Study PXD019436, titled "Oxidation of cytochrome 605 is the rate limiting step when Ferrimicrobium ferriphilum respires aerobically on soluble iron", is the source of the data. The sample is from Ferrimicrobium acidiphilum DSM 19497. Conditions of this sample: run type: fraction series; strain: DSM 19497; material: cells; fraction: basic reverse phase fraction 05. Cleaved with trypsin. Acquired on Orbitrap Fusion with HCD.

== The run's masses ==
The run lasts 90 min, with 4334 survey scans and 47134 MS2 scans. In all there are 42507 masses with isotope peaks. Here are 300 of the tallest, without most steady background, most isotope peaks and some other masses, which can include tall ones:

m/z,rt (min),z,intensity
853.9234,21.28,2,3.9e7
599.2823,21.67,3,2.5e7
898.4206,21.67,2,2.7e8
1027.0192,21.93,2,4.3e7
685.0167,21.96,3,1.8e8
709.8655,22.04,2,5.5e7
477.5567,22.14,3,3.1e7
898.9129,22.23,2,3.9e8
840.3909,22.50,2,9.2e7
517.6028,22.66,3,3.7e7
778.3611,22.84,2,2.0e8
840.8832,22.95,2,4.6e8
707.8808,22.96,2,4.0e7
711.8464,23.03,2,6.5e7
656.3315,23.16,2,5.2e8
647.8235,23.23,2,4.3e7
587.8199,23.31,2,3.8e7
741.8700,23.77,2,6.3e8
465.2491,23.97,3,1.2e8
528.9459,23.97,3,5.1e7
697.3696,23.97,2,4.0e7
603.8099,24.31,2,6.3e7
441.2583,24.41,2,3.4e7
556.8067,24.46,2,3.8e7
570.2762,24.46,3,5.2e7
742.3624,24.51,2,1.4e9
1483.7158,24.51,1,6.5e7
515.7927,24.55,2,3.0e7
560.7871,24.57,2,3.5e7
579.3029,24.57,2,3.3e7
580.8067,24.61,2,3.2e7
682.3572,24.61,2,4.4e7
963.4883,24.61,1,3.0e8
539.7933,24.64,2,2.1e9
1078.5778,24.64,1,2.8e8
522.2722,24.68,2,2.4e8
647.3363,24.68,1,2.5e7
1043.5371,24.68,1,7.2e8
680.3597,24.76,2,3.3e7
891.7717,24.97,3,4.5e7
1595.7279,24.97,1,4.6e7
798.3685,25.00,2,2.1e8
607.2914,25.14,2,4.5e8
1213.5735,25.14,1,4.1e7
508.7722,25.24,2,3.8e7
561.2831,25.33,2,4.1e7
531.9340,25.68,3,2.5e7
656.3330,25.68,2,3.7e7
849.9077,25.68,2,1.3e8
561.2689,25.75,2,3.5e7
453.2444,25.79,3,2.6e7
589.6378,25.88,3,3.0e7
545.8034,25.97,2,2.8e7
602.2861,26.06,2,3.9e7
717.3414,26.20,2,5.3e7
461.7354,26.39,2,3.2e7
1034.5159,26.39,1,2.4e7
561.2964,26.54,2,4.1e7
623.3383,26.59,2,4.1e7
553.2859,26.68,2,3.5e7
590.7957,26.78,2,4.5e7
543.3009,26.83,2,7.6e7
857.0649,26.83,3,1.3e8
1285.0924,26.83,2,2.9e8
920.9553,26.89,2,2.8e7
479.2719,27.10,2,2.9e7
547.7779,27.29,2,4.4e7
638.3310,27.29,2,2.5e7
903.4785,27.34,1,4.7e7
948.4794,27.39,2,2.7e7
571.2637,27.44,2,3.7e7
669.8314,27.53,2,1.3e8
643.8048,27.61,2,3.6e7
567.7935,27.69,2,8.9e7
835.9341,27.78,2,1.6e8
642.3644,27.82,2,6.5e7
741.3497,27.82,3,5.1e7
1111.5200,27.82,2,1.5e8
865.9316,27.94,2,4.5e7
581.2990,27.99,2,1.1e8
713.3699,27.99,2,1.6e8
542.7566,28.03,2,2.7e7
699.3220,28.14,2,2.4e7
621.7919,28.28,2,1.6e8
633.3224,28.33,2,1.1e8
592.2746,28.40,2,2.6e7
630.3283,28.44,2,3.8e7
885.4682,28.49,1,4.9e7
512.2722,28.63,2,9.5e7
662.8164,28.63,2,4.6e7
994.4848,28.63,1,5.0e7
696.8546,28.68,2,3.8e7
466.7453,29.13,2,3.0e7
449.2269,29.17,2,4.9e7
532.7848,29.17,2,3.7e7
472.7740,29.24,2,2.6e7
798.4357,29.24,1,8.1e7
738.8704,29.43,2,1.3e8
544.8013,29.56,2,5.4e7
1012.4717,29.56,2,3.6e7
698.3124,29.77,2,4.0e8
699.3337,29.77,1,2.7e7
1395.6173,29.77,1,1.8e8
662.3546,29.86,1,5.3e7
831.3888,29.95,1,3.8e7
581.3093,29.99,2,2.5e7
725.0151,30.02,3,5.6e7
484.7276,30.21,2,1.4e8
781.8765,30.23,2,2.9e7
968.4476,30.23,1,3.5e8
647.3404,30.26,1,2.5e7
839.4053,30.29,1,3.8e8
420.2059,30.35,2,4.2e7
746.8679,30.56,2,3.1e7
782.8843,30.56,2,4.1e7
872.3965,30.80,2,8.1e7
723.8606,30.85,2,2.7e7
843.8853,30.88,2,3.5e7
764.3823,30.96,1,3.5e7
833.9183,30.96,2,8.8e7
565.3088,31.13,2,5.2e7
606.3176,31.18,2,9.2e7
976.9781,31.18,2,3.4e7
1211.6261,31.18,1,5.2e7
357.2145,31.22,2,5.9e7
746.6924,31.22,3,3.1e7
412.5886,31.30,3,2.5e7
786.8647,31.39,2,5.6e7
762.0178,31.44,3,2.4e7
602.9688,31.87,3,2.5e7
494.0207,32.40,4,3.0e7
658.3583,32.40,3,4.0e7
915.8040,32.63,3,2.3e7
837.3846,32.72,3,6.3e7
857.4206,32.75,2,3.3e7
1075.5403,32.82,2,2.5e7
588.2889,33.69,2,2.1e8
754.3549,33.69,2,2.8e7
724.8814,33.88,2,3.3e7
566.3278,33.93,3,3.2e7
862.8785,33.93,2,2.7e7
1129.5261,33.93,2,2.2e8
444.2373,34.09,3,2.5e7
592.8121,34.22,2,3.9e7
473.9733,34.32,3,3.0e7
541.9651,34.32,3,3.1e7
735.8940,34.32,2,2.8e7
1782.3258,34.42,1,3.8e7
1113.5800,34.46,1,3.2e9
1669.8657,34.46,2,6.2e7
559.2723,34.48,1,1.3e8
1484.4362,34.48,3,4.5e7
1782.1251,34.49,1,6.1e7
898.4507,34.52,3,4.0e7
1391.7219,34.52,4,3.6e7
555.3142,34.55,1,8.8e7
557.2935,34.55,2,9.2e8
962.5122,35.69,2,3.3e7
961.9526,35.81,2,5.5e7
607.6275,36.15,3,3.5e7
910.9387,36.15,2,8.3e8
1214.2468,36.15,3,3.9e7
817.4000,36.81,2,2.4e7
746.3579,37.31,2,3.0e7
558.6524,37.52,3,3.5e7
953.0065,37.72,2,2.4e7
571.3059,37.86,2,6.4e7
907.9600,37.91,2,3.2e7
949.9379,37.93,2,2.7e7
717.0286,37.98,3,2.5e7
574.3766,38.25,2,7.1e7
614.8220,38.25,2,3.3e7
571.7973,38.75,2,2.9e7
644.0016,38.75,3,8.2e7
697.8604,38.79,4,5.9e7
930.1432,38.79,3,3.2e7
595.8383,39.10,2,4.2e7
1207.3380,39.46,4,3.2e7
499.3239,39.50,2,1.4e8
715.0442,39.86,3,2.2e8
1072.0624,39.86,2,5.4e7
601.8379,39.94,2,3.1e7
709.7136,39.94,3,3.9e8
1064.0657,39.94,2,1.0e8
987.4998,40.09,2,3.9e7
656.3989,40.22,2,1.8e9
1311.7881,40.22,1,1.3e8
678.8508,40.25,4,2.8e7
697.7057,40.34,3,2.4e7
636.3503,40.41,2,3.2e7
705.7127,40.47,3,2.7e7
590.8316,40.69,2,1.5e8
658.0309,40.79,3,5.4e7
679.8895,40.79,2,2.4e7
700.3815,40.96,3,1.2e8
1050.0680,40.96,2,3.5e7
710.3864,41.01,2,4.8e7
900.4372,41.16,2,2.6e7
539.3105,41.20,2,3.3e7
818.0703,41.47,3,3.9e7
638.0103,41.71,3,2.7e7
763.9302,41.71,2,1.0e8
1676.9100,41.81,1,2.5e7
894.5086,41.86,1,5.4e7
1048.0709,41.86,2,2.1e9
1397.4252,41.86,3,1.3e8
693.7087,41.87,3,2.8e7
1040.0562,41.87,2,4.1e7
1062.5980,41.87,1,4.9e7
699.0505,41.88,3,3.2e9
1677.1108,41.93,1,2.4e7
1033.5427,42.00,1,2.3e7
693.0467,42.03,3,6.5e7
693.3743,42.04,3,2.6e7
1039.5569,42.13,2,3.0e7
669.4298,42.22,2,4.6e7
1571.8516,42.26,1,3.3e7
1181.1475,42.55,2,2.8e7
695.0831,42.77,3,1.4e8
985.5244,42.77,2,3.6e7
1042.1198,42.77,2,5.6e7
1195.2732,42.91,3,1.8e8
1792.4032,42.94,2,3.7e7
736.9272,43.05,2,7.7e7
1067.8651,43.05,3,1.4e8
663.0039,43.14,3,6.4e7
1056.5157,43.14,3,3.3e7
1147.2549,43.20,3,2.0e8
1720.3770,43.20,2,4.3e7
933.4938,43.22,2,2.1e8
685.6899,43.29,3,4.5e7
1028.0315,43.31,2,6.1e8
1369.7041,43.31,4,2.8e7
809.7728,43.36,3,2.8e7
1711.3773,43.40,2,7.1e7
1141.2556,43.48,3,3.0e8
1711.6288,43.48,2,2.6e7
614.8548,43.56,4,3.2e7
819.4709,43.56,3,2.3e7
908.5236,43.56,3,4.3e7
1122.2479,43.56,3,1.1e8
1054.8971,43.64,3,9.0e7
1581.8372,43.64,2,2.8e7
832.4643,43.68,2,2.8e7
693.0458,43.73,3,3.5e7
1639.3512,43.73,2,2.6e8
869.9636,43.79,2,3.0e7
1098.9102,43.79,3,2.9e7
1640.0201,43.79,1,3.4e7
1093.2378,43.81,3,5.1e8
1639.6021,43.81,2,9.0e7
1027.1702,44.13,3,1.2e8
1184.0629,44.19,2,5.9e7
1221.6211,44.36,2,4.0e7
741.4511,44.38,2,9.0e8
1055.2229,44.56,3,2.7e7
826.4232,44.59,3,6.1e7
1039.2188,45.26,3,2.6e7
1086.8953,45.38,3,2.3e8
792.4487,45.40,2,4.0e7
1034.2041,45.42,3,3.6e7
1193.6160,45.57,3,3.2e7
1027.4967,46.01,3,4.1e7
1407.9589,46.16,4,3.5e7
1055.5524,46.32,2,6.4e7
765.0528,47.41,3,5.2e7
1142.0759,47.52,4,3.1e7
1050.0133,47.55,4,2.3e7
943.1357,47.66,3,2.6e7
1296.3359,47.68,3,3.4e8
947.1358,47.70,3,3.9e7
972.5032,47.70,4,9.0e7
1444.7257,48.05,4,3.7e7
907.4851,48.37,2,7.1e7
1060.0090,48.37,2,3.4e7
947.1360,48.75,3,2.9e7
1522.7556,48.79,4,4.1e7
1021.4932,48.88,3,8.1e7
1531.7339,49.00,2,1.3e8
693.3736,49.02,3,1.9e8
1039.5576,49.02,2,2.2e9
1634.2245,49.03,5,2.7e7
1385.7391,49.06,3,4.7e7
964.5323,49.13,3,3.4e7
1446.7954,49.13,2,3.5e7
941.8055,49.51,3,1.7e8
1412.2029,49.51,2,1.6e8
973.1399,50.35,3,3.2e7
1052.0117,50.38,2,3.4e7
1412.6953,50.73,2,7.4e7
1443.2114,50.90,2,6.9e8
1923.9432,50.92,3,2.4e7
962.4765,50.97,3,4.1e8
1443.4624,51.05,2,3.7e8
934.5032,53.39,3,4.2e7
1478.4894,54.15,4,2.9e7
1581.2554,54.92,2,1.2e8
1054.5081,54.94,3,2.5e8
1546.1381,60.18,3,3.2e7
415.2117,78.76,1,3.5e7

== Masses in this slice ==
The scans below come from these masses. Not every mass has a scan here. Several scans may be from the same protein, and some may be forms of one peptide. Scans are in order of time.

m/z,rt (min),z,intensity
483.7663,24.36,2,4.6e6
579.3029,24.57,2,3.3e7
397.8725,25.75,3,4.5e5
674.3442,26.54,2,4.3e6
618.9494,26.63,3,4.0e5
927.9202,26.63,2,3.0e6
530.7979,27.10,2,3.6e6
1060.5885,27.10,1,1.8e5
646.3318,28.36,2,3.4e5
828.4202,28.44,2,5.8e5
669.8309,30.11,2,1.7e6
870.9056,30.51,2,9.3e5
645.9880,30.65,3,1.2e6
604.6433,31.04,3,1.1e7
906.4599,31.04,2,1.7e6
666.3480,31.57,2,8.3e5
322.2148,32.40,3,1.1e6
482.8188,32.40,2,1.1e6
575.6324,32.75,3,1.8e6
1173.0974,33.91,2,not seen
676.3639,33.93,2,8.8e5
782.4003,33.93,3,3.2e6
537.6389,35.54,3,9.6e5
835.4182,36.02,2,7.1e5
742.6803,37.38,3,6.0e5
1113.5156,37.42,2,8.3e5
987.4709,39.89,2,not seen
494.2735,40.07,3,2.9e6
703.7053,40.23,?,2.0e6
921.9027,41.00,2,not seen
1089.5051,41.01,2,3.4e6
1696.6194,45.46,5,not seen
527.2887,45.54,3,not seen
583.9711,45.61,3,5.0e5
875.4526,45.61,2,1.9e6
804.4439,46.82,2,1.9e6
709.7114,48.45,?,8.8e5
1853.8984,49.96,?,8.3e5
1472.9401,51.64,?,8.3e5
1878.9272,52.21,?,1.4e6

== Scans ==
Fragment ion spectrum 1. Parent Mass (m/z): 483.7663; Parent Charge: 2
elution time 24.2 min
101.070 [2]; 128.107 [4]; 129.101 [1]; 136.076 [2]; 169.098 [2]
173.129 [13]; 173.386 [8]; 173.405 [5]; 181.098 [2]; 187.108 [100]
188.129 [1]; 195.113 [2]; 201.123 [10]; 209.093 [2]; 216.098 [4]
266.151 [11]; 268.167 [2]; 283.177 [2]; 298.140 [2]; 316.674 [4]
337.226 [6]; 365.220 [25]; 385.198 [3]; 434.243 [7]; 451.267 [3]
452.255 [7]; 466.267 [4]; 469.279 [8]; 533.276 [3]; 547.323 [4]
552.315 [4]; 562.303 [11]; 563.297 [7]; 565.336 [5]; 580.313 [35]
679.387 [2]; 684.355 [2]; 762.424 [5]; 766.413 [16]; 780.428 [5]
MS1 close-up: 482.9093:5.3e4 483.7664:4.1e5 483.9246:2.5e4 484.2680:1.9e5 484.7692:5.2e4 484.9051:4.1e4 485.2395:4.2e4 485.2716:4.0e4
Leading candidate: VTPPAVSQPA
Confidence: 0.70
Peak assignments:
187.108 y2
766.413 y8
201.123 b2
466.267 b5
565.336 b6
780.428 b8
169.098 y2-H2O
298.140 y3-NH3
547.323 b6-H2O
762.424 b8-H2O
173.129 a2
195.113 internal PP
216.098 internal SQ
266.151 internal PPA
268.167 internal PAV
365.220 internal PPAV
580.313 internal PPAVSQ
101.070 immonium Q

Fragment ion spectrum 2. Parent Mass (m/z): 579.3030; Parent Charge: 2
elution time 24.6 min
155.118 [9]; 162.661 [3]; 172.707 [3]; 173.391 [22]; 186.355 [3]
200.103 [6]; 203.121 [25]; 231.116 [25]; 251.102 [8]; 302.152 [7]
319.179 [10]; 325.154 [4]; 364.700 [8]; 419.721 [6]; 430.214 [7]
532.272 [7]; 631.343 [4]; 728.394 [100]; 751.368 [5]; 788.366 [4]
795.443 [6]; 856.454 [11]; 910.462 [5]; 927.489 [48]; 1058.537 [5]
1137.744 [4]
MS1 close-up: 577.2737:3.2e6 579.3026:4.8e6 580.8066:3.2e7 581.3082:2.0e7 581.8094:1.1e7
Leading candidate: VMAQPVIEDR
Confidence: 0.99
Peak assignments:
532.272 y4
631.343 y5
728.394 y6
364.700 y6++
856.454 y7
927.489 y8
1058.537 y9
231.116 b2
302.152 b3
430.214 b4
419.721 y7-H2O++
910.462 y8-NH3
203.121 a2
200.103 internal AQ

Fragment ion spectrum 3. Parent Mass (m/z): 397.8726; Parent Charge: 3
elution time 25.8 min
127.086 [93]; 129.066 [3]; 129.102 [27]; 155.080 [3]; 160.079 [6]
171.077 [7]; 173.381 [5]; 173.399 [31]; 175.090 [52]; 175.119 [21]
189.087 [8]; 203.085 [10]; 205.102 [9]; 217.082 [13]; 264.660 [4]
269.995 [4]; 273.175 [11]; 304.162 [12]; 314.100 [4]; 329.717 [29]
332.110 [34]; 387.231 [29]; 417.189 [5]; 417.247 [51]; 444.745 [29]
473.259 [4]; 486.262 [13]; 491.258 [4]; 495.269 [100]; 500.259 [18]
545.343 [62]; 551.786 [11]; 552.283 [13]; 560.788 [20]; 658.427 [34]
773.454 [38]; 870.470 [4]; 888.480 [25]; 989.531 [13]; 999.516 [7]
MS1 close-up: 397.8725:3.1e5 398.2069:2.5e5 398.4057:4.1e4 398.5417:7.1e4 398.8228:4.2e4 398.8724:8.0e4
Leading candidate: AMTN[+0.9840]DLKLER
Confidence: 0.99
Peak assignments:
175.119 y1
304.162 y2
417.247 y3
545.343 y4
273.175 y4++
658.427 y5
329.717 y5++
773.454 y6
387.231 y6++
888.480 y7
444.745 y7++
989.531 y8
495.269 y8++
560.788 y9++
203.085 b2
264.660 y4-NH3++
870.470 y7-H2O
486.262 y8-H2O++
551.786 y9-H2O++
175.090 a2
189.087 internal TN[+0.9840]-CO
217.082 internal TN[+0.9840]
314.100 internal TN[+0.9840]D-H2O
332.110 internal TN[+0.9840]D
552.283 y9-H2O++ iso1

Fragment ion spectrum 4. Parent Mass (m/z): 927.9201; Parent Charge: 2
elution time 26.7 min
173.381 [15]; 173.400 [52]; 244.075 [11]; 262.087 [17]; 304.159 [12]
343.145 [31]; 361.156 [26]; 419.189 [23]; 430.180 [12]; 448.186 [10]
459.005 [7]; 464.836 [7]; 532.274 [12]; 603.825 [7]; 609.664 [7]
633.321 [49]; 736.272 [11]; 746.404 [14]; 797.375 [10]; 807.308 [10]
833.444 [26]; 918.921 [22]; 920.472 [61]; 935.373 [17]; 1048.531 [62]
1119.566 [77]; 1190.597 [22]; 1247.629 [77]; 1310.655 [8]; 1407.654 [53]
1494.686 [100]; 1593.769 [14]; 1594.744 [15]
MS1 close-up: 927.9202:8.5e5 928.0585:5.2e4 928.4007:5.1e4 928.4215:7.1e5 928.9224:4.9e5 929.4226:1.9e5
Leading candidate: C[+57.0215]TVSC[+57.0215]GAAQSSITLDER
Confidence: 0.99
Peak assignments:
304.159 y2
419.189 y3
532.274 y4
633.321 y5
746.404 y6
833.444 y7
920.472 y8
1048.531 y9
1119.566 y10
1190.597 y11
1247.629 y12
1407.654 y13
1494.686 y14
1593.769 y15
797.375 y15++
262.087 b2
361.156 b3
448.186 b4
736.272 b7
807.308 b8
935.373 b9
244.075 b2-H2O
343.145 b3-H2O
430.180 b4-H2O
918.921 precursor-H2O++

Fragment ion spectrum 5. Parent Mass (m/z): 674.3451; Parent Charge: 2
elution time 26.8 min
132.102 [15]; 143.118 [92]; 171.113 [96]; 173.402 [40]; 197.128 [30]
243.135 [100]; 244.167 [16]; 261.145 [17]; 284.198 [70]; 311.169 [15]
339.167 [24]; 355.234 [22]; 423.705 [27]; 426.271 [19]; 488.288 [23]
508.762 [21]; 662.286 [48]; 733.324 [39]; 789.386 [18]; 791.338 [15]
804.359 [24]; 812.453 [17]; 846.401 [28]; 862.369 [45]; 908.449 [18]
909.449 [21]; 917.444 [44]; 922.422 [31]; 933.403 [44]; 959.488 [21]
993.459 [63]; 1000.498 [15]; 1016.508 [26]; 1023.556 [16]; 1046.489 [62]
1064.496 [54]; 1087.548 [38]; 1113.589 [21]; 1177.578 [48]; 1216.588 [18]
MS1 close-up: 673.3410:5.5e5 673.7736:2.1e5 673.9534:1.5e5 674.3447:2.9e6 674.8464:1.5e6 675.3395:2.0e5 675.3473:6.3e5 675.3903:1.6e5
Leading candidate: AVLAAKEEM[+15.9949]GAEL
Confidence: 0.99
Peak assignments:
132.102 y1
261.145 y2
922.422 y8
993.459 y9
1064.496 y10
1177.578 y11
171.113 b2
284.198 b3
355.234 b4
426.271 b5
812.453 b8
959.488 b9
1016.508 b10
508.762 b10++
1087.548 b11
1216.588 b12
243.135 y2-H2O
1000.498 y10-CH4SO
1046.489 y10-H2O
143.118 a2

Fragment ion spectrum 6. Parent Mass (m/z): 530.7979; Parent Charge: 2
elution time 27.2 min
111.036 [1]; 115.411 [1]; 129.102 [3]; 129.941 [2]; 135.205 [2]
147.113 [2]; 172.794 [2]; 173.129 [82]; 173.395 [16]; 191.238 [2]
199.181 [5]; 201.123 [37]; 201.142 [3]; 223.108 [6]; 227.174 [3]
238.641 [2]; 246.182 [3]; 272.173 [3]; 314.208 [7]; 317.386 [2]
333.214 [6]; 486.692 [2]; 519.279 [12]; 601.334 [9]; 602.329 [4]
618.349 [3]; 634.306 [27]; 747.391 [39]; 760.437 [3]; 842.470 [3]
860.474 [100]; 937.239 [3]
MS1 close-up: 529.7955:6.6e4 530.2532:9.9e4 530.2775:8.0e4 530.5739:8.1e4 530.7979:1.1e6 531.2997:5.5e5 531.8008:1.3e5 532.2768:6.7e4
Leading candidate: TVLLDGESVK
Confidence: 0.99
Peak assignments:
147.113 y1
246.182 y2
333.214 y3
519.279 y5
634.306 y6
747.391 y7
860.474 y8
201.123 b2
314.208 b3
129.102 y1-H2O
842.470 y8-H2O
173.129 a2
199.181 internal LL-CO
227.174 internal LL

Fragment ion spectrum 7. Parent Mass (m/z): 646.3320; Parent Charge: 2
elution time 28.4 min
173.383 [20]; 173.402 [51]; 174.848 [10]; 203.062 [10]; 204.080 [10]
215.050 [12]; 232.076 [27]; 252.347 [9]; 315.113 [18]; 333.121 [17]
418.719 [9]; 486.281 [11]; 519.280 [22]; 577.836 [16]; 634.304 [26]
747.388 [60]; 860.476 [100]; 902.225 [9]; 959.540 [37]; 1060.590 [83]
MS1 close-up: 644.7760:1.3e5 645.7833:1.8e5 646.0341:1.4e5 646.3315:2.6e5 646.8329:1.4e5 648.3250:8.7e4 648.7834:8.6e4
Compared with scan 6, the neutral mass is about 231.07 Da heavier. Recurring here: that scan's y5, y6, y7 and y8.
Leading candidate: AC[+57.0215]TVLLDGESVK
Confidence: 0.99
Peak assignments:
519.280 y5
634.304 y6
747.388 y7
860.476 y8
959.540 y9
1060.590 y10
232.076 b2
333.121 b3
315.113 b3-H2O
204.080 a2

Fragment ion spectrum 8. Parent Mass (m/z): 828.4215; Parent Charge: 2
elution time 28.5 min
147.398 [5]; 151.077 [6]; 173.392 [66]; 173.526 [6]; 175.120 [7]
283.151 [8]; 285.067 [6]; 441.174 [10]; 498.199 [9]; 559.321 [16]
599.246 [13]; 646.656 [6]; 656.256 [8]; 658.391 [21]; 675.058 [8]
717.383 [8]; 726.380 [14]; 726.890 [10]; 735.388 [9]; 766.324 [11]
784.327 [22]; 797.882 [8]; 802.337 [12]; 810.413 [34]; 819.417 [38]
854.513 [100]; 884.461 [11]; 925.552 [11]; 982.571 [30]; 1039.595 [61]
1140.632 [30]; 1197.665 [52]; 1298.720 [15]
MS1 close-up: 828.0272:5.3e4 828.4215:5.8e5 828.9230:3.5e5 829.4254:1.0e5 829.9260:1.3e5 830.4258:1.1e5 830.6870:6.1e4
Leading candidate: GEGGGTGTGGAPVVAEIAR
Confidence: 0.99
Peak assignments:
175.120 y1
559.321 y5
658.391 y6
854.513 y8
925.552 y9
982.571 y10
1039.595 y11
1140.632 y12
1197.665 y13
1298.720 y14
735.388 y17++
802.337 b11
726.380 y17-H2O++
441.174 b6-H2O
498.199 b7-H2O
599.246 b8-H2O
784.327 b11-H2O
819.417 precursor-H2O++

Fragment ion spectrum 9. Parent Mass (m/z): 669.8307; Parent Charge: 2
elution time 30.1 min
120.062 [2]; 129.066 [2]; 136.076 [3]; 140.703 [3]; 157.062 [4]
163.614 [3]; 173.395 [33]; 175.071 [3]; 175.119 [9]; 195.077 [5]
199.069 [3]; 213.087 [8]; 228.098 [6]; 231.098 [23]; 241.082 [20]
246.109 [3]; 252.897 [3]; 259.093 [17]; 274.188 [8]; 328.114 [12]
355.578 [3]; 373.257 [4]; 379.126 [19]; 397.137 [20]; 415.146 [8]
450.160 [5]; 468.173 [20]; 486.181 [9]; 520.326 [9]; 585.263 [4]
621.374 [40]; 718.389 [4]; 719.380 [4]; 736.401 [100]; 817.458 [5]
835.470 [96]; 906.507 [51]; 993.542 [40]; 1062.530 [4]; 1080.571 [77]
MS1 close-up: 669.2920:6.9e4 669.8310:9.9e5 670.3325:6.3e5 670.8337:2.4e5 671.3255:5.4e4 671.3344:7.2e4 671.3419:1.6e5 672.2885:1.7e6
Leading candidate: EESSAVDTFVVR
Confidence: 0.99
Peak assignments:
175.119 y1
274.188 y2
373.257 y3
520.326 y4
621.374 y5
736.401 y6
835.470 y7
906.507 y8
993.542 y9
1080.571 y10
259.093 b2
718.389 y6-H2O
719.380 y6-NH3
817.458 y7-H2O
241.082 b2-H2O
328.114 b3-H2O
415.146 b4-H2O
486.181 b5-H2O
231.098 a2
157.062 internal SS-H2O
175.071 internal SS
228.098 internal SSA-H2O
246.109 internal SSA

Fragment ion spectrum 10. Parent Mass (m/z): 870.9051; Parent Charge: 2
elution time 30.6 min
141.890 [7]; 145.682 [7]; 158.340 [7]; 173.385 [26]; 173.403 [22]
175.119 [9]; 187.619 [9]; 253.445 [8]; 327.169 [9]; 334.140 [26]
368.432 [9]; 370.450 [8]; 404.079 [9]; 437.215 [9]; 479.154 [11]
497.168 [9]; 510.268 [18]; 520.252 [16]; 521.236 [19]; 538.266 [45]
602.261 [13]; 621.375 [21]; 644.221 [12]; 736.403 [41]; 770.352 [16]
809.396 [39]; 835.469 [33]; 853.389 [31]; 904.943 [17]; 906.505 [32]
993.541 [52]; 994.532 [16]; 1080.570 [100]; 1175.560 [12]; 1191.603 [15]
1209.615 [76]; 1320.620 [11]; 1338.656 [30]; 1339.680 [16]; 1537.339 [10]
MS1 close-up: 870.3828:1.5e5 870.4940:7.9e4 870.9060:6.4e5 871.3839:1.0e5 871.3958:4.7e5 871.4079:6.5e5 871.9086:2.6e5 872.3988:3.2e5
Relative to scan 9, the neutral mass is about 402.15 Da heavier. Recurring here: scan 9's y1, y5, y6, y7, y8, y9 and y10.
Leading candidate: SGGSNEESSAVDTFVVR
Confidence: 0.99
Peak assignments:
175.119 y1
621.375 y5
736.403 y6
835.469 y7
906.505 y8
993.541 y9
1080.570 y10
1209.615 y11
1338.656 y12
1191.603 y11-H2O
644.221 b7-NH3

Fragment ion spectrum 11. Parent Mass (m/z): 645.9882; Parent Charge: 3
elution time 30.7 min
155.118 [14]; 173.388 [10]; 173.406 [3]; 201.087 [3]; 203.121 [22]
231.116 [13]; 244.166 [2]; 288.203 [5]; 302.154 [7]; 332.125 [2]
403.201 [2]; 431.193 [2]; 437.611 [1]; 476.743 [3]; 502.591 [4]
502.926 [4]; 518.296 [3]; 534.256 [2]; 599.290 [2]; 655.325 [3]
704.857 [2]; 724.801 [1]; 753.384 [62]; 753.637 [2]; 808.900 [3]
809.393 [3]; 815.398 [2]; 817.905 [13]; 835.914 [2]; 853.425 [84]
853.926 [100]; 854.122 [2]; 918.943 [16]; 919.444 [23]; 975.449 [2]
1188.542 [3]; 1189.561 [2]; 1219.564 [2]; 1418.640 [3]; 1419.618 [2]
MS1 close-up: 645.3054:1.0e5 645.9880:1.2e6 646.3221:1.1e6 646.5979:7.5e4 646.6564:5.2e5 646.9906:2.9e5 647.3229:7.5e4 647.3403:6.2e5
Leading candidate: VMAQ[+0.9840]PVIEDRYDTELR
Confidence: 0.99
Peak assignments:
288.203 y2
518.296 y4
476.743 y7++
534.256 y8++
655.325 y10++
704.857 y11++
753.384 y12++
817.905 y13++
853.425 y14++
918.943 y15++
231.116 b2
302.154 b3
431.193 b4
1418.640 b12
808.900 y13-H2O++
809.393 y13-NH3++
203.121 a2
403.201 a4
201.087 internal AQ[+0.9840]
332.125 internal MAQ[+0.9840]
853.926 y14++ iso1
919.444 y15++ iso1

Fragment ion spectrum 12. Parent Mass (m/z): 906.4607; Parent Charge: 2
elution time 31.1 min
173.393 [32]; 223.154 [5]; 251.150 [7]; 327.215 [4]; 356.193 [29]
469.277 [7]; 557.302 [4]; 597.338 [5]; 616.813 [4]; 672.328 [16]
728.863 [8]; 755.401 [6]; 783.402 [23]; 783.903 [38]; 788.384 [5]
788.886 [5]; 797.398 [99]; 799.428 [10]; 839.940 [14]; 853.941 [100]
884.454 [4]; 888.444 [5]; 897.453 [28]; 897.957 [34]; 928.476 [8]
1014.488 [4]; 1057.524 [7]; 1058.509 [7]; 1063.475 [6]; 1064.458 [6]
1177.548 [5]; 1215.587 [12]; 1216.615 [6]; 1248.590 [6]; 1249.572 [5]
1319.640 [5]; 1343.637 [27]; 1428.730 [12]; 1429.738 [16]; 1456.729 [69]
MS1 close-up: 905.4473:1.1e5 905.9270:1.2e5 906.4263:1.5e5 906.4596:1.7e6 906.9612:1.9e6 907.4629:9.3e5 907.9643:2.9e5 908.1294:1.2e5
Leading candidate: LGRTELEEESAQLHLS
Confidence: 0.99
Peak assignments:
356.193 y3
469.277 y4
597.338 y5
755.401 y7
884.454 y8
327.215 b3
557.302 b5
799.428 b7
928.476 b8
1057.524 b9
1215.587 b11
1343.637 b12
672.328 b12++
1456.729 b13
728.863 b13++
797.398 b14++
853.941 b15++
788.384 b14-H2O++
788.886 b14-NH3++
1428.730 a13
897.453 precursor-H2O++
897.957 precursor-NH3++
223.154 internal LH-CO
251.150 internal LH
1429.738 a13 iso1

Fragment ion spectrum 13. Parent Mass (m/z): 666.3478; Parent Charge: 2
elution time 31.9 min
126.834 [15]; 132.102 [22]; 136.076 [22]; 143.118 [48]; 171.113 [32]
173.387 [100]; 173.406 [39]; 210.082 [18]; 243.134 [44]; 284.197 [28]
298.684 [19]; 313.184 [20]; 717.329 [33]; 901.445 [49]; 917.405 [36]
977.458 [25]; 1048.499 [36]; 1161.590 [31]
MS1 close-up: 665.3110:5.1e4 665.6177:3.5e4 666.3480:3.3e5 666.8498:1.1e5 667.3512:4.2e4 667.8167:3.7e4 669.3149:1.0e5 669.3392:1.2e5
Against scan 5, the neutral mass is about 15.99 Da lighter. The peaks in common include scan 5's b2, b3 and y1. Shifted by that mass: that scan's y9 to 977.458, y10 to 1048.499, y11 to 1161.590.
Leading candidate: AVLAAKEEMGAEL
Confidence: 0.90
Peak assignments:
132.102 y1
977.458 y9
1048.499 y10
1161.590 y11
171.113 b2
284.197 b3
243.134 y2-H2O
143.118 a2

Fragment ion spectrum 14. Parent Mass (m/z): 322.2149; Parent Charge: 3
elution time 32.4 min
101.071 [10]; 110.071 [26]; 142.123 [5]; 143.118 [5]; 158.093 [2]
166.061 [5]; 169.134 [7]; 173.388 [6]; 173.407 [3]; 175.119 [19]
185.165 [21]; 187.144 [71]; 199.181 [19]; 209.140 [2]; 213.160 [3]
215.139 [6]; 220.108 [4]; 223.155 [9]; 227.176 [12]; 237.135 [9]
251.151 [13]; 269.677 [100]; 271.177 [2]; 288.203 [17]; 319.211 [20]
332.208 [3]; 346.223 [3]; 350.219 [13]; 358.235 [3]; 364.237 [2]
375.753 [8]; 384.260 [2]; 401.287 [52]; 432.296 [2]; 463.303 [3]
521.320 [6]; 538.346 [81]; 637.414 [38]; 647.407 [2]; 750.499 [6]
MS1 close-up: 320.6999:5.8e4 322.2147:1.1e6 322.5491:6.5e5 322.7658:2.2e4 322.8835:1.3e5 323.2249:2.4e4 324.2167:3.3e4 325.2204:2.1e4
Leading candidate: TLLVHLLR
Confidence: 0.99
Peak assignments:
175.119 y1
288.203 y2
401.287 y3
538.346 y4
269.677 y4++
637.414 y5
319.211 y5++
750.499 y6
375.753 y6++
432.296 y7++
215.139 b2
158.093 y1-NH3
271.177 y2-NH3
384.260 y3-NH3
521.320 y4-NH3
187.144 a2
185.165 internal LV-CO
199.181 internal LL-CO
209.140 internal VH-CO
213.160 internal LV
223.155 internal HL-CO
227.176 internal LL
237.135 internal VH
251.151 internal HL
350.219 internal LVH
364.237 internal HLL
463.303 internal LLVH
110.071 immonium H

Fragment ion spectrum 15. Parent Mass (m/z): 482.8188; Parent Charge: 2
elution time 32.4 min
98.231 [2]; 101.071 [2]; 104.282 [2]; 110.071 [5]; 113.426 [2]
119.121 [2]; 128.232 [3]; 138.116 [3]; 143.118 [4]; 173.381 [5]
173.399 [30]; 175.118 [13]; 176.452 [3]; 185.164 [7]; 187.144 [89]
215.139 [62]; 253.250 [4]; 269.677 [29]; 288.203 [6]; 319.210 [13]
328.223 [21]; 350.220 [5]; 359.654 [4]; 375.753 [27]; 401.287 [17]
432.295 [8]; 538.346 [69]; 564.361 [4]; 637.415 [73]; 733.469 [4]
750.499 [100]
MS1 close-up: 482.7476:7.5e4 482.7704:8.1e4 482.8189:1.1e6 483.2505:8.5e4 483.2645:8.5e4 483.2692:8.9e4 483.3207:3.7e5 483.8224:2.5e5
The same neutral mass as scan 14, in a different charge state and at about the same time. Recurring here: scan 14's y3, y4, y4++, y5, y5++, y6, y6++ and y7++.
Leading candidate: TLLVHLLR
Confidence: 0.99
Peak assignments:
175.118 y1
288.203 y2
401.287 y3
538.346 y4
269.677 y4++
637.415 y5
319.210 y5++
750.499 y6
375.753 y6++
432.295 y7++
215.139 b2
328.223 b3
733.469 y6-NH3
187.144 a2
350.220 internal LVH
110.071 immonium H

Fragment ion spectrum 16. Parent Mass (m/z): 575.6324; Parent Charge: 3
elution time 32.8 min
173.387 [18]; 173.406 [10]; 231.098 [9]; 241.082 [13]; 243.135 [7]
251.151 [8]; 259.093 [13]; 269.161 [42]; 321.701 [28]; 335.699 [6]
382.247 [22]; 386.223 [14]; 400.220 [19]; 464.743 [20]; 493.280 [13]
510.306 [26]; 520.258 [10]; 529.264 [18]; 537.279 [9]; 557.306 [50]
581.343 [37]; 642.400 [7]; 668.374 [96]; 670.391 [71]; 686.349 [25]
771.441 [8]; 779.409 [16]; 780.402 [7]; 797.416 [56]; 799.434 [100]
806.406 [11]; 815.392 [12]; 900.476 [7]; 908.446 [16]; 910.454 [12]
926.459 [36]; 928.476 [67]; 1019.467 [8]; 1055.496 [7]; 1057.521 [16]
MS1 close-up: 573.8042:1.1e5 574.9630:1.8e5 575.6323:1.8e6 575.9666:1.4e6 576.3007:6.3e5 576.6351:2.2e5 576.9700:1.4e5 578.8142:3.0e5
Compared with scan 12, this peptide measures about 87.03 Da lighter. Recurring here: scan 12's b5, b7, b8 and b9. Shifted by that mass: scan 12's y3 to 269.161 (y2 here), y4 to 382.247 (y3 here), y5 to 510.306 (y4 here), y7 to 668.374 (y6 here), y8 to 797.416 (y7 here).
Leading candidate: LGRTELEEESAQLHL
Confidence: 0.99
Peak assignments:
269.161 y2
382.247 y3
510.306 y4
581.343 y5
668.374 y6
797.416 y7
926.459 y8
1055.496 y9
806.406 y14++
557.306 b5
670.391 b6
335.699 b6++
799.434 b7
400.220 b7++
928.476 b8
464.743 b8++
1057.521 b9
529.264 b9++
251.151 y2-H2O
493.280 y4-NH3
779.409 y7-H2O
908.446 y8-H2O
520.258 b9-H2O++
642.400 a6
771.441 a7
900.476 a8
231.098 internal TE
241.082 internal EE-H2O
243.135 internal EL
259.093 internal EE

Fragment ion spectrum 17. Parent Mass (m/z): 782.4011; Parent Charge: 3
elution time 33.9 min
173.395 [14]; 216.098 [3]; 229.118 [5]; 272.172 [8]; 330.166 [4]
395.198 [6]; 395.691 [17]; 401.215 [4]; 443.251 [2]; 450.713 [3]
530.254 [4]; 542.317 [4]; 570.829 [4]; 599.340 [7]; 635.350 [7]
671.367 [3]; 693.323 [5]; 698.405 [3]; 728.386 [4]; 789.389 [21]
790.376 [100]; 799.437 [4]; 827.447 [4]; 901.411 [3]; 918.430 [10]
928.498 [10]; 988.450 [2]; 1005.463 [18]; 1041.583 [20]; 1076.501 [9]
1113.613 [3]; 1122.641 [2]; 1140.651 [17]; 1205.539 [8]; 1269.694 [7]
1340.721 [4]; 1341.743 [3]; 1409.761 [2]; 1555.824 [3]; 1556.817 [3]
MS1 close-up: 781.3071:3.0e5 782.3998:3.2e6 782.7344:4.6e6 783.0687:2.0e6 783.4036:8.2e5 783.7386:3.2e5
Leading candidate: LDTIVKEELVEASQPYEQ[+0.9840]PR
Confidence: 0.99
Peak assignments:
272.172 y2
401.215 y3
530.254 y4
693.323 y5
790.376 y6
395.691 y6++
918.430 y7
1005.463 y8
1076.501 y9
1205.539 y10
229.118 b2
330.166 b3
443.251 b4
542.317 b5
928.498 b8
1041.583 b9
1140.651 b10
570.829 b10++
1269.694 b11
635.350 b11++
1340.721 b12
1555.824 b14
901.411 y7-NH3
450.713 y7-H2O++
1122.641 b10-H2O
1409.761 b13-H2O
216.098 internal SQ
1556.817 b14 iso1

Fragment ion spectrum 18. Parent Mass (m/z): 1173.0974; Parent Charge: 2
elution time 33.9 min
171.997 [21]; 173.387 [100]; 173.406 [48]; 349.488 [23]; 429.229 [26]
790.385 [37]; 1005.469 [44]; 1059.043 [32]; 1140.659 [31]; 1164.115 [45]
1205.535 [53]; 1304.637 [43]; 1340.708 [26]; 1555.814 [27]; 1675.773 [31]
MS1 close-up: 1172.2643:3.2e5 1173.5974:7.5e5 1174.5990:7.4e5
The same neutral mass as scan 17, in a different charge state and at about the same time. The peaks in common include scan 17's b10, b12, b14, y6, y8 and y10.
Leading candidate: LDTIVKEELVEASQPYEQ[+0.9840]PR
Confidence: 0.80
Peak assignments:
790.385 y6
1005.469 y8
1205.535 y10
1304.637 y11
1675.773 y14
1059.043 y18++
1140.659 b10
1340.708 b12
1555.814 b14
1164.115 precursor-H2O++

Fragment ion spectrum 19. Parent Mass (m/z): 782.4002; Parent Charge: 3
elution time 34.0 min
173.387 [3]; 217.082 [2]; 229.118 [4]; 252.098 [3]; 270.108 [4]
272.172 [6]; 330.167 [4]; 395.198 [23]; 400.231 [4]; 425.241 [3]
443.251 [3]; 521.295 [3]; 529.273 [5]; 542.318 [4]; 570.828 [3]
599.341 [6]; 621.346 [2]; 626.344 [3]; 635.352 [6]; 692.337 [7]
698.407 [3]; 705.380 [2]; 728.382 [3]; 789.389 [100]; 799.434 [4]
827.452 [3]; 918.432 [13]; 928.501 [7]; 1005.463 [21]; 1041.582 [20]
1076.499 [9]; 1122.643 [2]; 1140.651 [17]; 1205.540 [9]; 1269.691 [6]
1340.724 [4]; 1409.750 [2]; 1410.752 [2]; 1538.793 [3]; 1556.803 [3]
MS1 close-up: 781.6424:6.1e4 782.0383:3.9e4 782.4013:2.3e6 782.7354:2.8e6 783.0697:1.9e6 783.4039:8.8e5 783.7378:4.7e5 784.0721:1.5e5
The same precursor as scan 17 and at about the same time. A modification may sit on another residue here, which would move the fragments between the two sites. Recurring here: that scan's b11, b11++, b12, y2, y7, y8, y9 and y10.
Leading candidate: LDTIVKEELVEASQ[+0.9840]PYEQPR
Confidence: 0.99
Peak assignments:
272.172 y2
400.231 y3
529.273 y4
692.337 y5
789.389 y6
395.198 y6++
918.432 y7
1005.463 y8
1076.499 y9
1205.540 y10
229.118 b2
330.167 b3
443.251 b4
542.318 b5
928.501 b8
1041.582 b9
521.295 b9++
1140.651 b10
570.828 b10++
1269.691 b11
635.352 b11++
1340.724 b12
1556.803 b14
425.241 b4-H2O
1122.643 b10-H2O
626.344 b11-H2O++
1409.750 b13-H2O
705.380 b13-H2O++
1538.793 b14-H2O
217.082 internal DT
1410.752 b13-H2O iso1

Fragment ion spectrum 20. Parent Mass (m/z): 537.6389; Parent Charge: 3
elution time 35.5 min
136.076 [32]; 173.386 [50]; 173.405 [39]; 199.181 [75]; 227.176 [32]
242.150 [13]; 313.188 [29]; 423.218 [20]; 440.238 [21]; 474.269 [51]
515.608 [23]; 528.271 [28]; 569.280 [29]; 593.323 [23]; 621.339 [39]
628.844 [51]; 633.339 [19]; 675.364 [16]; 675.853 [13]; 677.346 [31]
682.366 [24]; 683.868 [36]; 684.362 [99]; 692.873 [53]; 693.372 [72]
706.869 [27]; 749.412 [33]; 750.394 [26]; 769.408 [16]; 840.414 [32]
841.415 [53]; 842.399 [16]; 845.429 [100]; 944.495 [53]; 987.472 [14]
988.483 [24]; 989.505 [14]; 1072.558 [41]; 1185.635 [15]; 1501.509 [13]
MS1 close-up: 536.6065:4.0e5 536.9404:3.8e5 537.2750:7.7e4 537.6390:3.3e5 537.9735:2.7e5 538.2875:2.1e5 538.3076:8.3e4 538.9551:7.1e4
Leading candidate: LLQAIQVYIEHQR
Confidence: 0.99
Peak assignments:
440.238 y3
569.280 y4
682.366 y5
845.429 y6
423.218 y6++
944.495 y7
1072.558 y8
1185.635 y9
593.323 y9++
628.844 y10++
692.873 y11++
749.412 y12++
227.176 b2
528.271 y8-NH3++
683.868 y11-H2O++
684.362 y11-NH3++
199.181 a2
242.150 internal LQ
313.188 internal LQA
136.076 immonium Y
693.372 y11++ iso1

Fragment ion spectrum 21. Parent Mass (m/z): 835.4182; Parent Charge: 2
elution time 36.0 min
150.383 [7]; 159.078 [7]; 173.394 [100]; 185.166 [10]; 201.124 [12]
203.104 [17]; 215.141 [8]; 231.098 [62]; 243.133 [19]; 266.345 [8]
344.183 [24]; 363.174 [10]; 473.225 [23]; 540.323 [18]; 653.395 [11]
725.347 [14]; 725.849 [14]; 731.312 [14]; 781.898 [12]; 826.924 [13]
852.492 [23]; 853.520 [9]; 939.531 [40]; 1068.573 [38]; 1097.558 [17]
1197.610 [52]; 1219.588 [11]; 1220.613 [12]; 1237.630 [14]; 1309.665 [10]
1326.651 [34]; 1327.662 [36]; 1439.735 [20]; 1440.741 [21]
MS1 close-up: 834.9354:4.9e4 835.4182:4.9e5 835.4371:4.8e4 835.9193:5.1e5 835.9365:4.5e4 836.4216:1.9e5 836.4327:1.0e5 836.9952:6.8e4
Leading candidate: TELEEESAQLHLSIA
Confidence: 0.99
Peak assignments:
540.323 y5
653.395 y6
852.492 y8
939.531 y9
1068.573 y10
1197.610 y11
1326.651 y12
1439.735 y13
231.098 b2
344.183 b3
473.225 b4
731.312 b6
725.347 b13-H2O++
725.849 b13-NH3++
781.898 b14-H2O++
203.104 a2
159.078 internal SA
201.124 internal LS
215.141 internal EL-CO
243.133 internal EL
1327.662 y12 iso1
1440.741 y13 iso1

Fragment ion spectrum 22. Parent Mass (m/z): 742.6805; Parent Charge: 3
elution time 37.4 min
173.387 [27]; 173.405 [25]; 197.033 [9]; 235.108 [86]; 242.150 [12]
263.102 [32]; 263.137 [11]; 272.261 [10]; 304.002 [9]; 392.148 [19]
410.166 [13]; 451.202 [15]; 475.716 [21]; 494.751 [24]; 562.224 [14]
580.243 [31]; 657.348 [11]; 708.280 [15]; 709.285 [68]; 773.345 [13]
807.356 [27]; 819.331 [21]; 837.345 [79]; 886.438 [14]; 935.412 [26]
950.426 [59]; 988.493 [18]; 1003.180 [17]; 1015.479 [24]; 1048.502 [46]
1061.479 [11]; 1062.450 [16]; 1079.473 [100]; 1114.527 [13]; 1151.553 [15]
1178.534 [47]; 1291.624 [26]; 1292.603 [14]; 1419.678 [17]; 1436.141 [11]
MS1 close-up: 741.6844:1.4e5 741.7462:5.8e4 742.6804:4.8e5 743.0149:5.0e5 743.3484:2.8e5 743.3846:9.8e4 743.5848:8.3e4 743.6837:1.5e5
Leading candidate: DFESTQVQLVELQEEM[+15.9949]ER
Confidence: 0.99
Peak assignments:
451.202 y3
580.243 y4
709.285 y5
837.345 y6
950.426 y7
475.716 y7++
1079.473 y8
1178.534 y9
1291.624 y10
1419.678 y11
263.102 b2
392.148 b3
708.280 b6
807.356 b7
935.412 b8
1048.502 b9
773.345 y6-CH4SO
819.331 y6-H2O
410.166 y6-H2O++
1015.479 y8-CH4SO
1062.450 y8-NH3
562.224 b5-H2O
235.108 a2
242.150 internal QL

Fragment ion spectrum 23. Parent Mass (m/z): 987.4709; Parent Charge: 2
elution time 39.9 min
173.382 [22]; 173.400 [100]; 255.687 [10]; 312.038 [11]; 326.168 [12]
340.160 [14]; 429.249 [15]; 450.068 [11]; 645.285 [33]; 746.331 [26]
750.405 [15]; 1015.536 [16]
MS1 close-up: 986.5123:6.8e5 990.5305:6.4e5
Leading candidate: LAMLIEEEEGLTPNQASE
Confidence: 0.60
Peak assignments:
645.285 y6
746.331 y7
429.249 b4
340.160 internal PNQ

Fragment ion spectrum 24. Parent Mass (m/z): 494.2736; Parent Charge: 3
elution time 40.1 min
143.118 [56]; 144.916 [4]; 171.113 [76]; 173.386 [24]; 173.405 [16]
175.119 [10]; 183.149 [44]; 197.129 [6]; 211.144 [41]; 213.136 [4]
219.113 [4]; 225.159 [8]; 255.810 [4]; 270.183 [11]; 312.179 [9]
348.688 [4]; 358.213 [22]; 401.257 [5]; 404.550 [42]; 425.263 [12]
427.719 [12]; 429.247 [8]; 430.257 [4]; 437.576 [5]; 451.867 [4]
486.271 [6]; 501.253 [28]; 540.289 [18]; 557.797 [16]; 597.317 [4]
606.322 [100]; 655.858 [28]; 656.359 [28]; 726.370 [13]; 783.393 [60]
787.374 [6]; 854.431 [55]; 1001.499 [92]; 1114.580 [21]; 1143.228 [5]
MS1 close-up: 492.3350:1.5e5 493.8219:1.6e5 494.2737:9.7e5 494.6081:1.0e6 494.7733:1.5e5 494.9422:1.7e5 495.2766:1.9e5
Leading candidate: AVVPLFAGWDLHR
Confidence: 0.99
Peak assignments:
175.119 y1
312.179 y2
425.263 y3
213.136 y3++
540.289 y4
726.370 y5
783.393 y6
854.431 y7
427.719 y7++
1001.499 y8
501.253 y8++
1114.580 y9
557.797 y9++
606.322 y10++
404.550 y10+++
655.858 y11++
437.576 y11+++
171.113 b2
270.183 b3
597.317 y10-H2O++
143.118 a2
183.149 internal PL-CO
197.129 internal VP
211.144 internal PL
219.113 internal FA
358.213 internal PLF
486.271 internal PLFAG
656.359 y11++ iso1

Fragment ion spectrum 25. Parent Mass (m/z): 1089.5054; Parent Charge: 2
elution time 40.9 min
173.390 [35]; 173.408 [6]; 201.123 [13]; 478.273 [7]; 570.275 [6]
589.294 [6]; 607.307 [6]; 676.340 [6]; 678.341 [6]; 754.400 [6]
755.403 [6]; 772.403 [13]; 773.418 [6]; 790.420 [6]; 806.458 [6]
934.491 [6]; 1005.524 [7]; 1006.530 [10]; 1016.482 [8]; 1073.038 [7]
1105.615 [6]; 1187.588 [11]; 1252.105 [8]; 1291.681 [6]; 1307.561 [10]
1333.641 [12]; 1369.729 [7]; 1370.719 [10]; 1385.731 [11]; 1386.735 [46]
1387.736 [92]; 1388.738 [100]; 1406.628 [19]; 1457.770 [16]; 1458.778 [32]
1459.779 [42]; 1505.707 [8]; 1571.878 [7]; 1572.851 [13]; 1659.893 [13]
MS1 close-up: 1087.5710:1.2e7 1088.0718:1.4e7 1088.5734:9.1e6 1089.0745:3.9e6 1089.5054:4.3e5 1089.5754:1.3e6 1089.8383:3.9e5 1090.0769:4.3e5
Leading candidate: not identified

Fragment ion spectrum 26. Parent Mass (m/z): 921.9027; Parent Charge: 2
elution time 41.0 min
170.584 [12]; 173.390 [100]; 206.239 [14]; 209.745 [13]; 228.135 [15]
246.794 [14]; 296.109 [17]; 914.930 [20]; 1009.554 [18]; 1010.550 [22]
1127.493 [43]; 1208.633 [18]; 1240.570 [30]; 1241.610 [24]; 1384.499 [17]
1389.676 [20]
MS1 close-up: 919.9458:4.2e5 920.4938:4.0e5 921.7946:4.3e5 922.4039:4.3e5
Leading candidate: LYLHYC[+57.0215]NYLFC[+57.0215]YN
Confidence: 0.60
Peak assignments:
1127.493 b8
1240.570 b9

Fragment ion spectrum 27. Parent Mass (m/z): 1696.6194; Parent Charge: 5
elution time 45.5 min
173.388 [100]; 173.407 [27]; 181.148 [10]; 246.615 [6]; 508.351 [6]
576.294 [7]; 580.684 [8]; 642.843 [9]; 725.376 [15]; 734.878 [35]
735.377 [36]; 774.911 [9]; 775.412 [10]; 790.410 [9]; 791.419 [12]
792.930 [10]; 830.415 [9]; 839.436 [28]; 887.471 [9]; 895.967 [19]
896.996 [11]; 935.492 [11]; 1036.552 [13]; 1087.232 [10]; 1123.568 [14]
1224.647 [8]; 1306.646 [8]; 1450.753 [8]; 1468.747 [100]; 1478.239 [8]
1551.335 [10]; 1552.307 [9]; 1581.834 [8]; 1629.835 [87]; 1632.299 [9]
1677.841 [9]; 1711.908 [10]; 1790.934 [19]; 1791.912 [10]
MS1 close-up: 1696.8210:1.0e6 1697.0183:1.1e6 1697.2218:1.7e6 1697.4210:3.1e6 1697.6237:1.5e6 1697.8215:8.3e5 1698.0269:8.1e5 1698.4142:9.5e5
Leading candidate: no confident match

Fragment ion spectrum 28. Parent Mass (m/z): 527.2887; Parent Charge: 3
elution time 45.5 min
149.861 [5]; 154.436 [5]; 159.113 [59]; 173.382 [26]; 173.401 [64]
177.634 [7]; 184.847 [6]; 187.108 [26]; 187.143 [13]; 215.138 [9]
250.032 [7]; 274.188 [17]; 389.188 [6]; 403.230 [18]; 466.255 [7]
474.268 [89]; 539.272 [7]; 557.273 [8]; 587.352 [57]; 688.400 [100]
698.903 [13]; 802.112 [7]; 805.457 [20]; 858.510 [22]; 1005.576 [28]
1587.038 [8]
Leading candidate: SVMASVFGITLAEVR
Confidence: 0.99
Peak assignments:
274.188 y2
403.230 y3
474.268 y4
587.352 y5
688.400 y6
858.510 y8
1005.576 y9
187.108 b2
389.188 b4
557.273 b6-H2O
159.113 a2
187.143 internal IT-CO
215.138 internal IT

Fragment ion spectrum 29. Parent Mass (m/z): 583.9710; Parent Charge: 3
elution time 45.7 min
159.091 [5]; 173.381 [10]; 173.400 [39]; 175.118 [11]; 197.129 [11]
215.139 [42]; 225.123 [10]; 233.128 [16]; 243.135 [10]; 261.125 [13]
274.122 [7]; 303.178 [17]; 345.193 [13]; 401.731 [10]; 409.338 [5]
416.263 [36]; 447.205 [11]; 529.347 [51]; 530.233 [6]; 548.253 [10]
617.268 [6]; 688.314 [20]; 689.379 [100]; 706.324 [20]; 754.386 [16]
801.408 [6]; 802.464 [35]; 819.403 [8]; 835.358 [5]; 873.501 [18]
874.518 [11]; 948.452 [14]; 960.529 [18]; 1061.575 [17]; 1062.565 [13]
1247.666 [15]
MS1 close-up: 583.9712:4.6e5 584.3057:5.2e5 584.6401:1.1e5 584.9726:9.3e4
Leading candidate: EIPYWTSAIC[+57.0215]LLQR
Confidence: 0.99
Peak assignments:
175.118 y1
303.178 y2
416.263 y3
529.347 y4
689.379 y5
345.193 y5++
802.464 y6
401.731 y6++
873.501 y7
960.529 y8
1061.575 y9
1247.666 y10
754.386 y12++
243.135 b2
948.452 b8
225.123 b2-H2O
215.139 a2
233.128 internal PY-CO
261.125 internal PY
274.122 internal IC[+57.0215]
447.205 internal PYW
548.253 internal PYWT
706.324 internal PYWTSA
159.091 immonium W

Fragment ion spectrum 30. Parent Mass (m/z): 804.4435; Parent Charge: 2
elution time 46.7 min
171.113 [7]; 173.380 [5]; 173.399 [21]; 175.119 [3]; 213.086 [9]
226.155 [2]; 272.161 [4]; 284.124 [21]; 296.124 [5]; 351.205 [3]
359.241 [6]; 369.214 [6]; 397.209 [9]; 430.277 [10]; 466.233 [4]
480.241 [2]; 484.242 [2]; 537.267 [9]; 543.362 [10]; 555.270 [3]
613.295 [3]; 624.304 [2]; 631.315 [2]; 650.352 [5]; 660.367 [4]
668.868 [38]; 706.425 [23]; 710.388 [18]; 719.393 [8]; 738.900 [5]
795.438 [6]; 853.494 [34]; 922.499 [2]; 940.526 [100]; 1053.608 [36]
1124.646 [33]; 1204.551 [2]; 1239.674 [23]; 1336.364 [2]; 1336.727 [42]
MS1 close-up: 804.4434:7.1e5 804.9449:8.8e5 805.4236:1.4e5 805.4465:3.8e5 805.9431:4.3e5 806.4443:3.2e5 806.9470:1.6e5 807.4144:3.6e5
Leading candidate: LGTPDALSFYIAALR
Confidence: 0.99
Peak assignments:
175.119 y1
359.241 y3
430.277 y4
543.362 y5
706.425 y6
853.494 y7
940.526 y8
1053.608 y9
1124.646 y10
1239.674 y11
1336.727 y12
668.868 y12++
719.393 y13++
171.113 b2
272.161 b3
369.214 b4
484.242 b5
710.388 y13-H2O++
738.900 y14-H2O++
351.205 b4-H2O
466.233 b5-H2O
537.267 b6-H2O
650.352 b7-H2O
795.438 precursor-H2O++
213.086 internal PD
284.124 internal PDA
397.209 internal PDAL

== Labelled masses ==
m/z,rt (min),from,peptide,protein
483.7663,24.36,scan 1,VTPPAVSQPA (uncertain),"ftsZ, if the peptide is right"
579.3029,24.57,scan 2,VMAQPVIEDR,Hydrolase (A0A0D8FVL9)
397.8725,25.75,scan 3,AMTN[+0.9840]DLKLER,nqo5
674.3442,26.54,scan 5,AVLAAKEEM[+15.9949]GAEL,coxS
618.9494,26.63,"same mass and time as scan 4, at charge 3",C[+57.0215]TVSC[+57.0215]GAAQSSITLDER,Uncharacterized protein (A0A0D8FU88)
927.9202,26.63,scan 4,C[+57.0215]TVSC[+57.0215]GAAQSSITLDER,Uncharacterized protein (A0A0D8FU88)
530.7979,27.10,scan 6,TVLLDGESVK,coxS
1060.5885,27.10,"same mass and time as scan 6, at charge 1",TVLLDGESVK,coxS
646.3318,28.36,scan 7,AC[+57.0215]TVLLDGESVK,coxS
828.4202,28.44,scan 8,GEGGGTGTGGAPVVAEIAR,ftsZ
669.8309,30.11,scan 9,EESSAVDTFVVR,PspA-associated domain-containing protein (A0A0D8FYD5)
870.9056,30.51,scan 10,SGGSNEESSAVDTFVVR,PspA-associated domain-containing protein (A0A0D8FYD5)
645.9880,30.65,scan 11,VMAQ[+0.9840]PVIEDRYDTELR,Hydrolase (A0A0D8FVL9)
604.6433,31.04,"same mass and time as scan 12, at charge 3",LGRTELEEESAQLHLS,gyrA
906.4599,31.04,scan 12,LGRTELEEESAQLHLS,gyrA
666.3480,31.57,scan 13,AVLAAKEEMGAEL,coxS
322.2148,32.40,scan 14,TLLVHLLR,coxS
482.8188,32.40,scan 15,TLLVHLLR,coxS
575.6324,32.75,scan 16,LGRTELEEESAQLHL,gyrA
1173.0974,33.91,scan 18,LDTIVKEELVEASQPYEQ[+0.9840]PR (uncertain),"gyrA, if the peptide is right"
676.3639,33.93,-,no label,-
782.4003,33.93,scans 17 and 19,LDTIVKEELVEASQ[+0.9840]PYEQPR,gyrA
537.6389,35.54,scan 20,LLQAIQVYIEHQR,gyrA
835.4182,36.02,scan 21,TELEEESAQLHLSIA,gyrA
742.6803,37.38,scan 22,DFESTQVQLVELQEEM[+15.9949]ER,gyrA
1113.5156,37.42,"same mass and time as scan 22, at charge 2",DFESTQVQLVELQEEM[+15.9949]ER,gyrA
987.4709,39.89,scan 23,LAMLIEEEEGLTPNQASE (uncertain),"rshA, if the peptide is right"
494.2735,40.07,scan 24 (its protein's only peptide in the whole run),AVVPLFAGWDLHR,prcB (rests on one peptide)
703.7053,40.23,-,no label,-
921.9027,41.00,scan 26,LYLHYC[+57.0215]NYLFC[+57.0215]YN (uncertain),"Uncharacterized protein (A0A0D8FU88), if the peptide is right"
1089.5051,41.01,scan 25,no label,-
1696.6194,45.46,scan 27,no label,-
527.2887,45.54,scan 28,SVMASVFGITLAEVR,Hydrolase (A0A0D8FVL9)
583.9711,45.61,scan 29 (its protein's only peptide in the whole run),EIPYWTSAIC[+57.0215]LLQR,suhB3 (rests on one peptide)
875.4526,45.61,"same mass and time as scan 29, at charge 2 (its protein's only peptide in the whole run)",EIPYWTSAIC[+57.0215]LLQR,suhB3 (rests on one peptide)
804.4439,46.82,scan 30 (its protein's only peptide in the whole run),LGTPDALSFYIAALR,NUDIX domain protein (A0A0D8FXE7) (rests on one peptide)
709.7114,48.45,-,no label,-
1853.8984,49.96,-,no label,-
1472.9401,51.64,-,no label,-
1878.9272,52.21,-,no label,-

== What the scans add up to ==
- Scans 2, 11 and 28: 3 peptides of Hydrolase (FEAC_13250, A0A0D8FVL9). These scans cover residues 217-232 and 327-341 of its 391 residues.
- Scans 5, 6, 7, 13, 14 and 15: 4 peptides of Carbon monoxide dehydrogenase small chain (coxS, A0A0D8FWN7). These scans cover residues 20-27, 46-57 and 145-157 of its 157 residues.
- Scans 9 and 10: 2 peptides of PspA-associated domain-containing protein (FEAC_03820, A0A0D8FYD5). These scans cover residues 259-275 of its 377 residues.
- Scans 12, 16, 17, 19, 20, 21 and 22: 6 peptides of DNA topoisomerase (ATP-hydrolyzing) (gyrA, A0A0D8FTI6). These scans cover residues 7-24, 351-363, 440-457 and 469-488 of its 820 residues. Scan 18 may belong here too.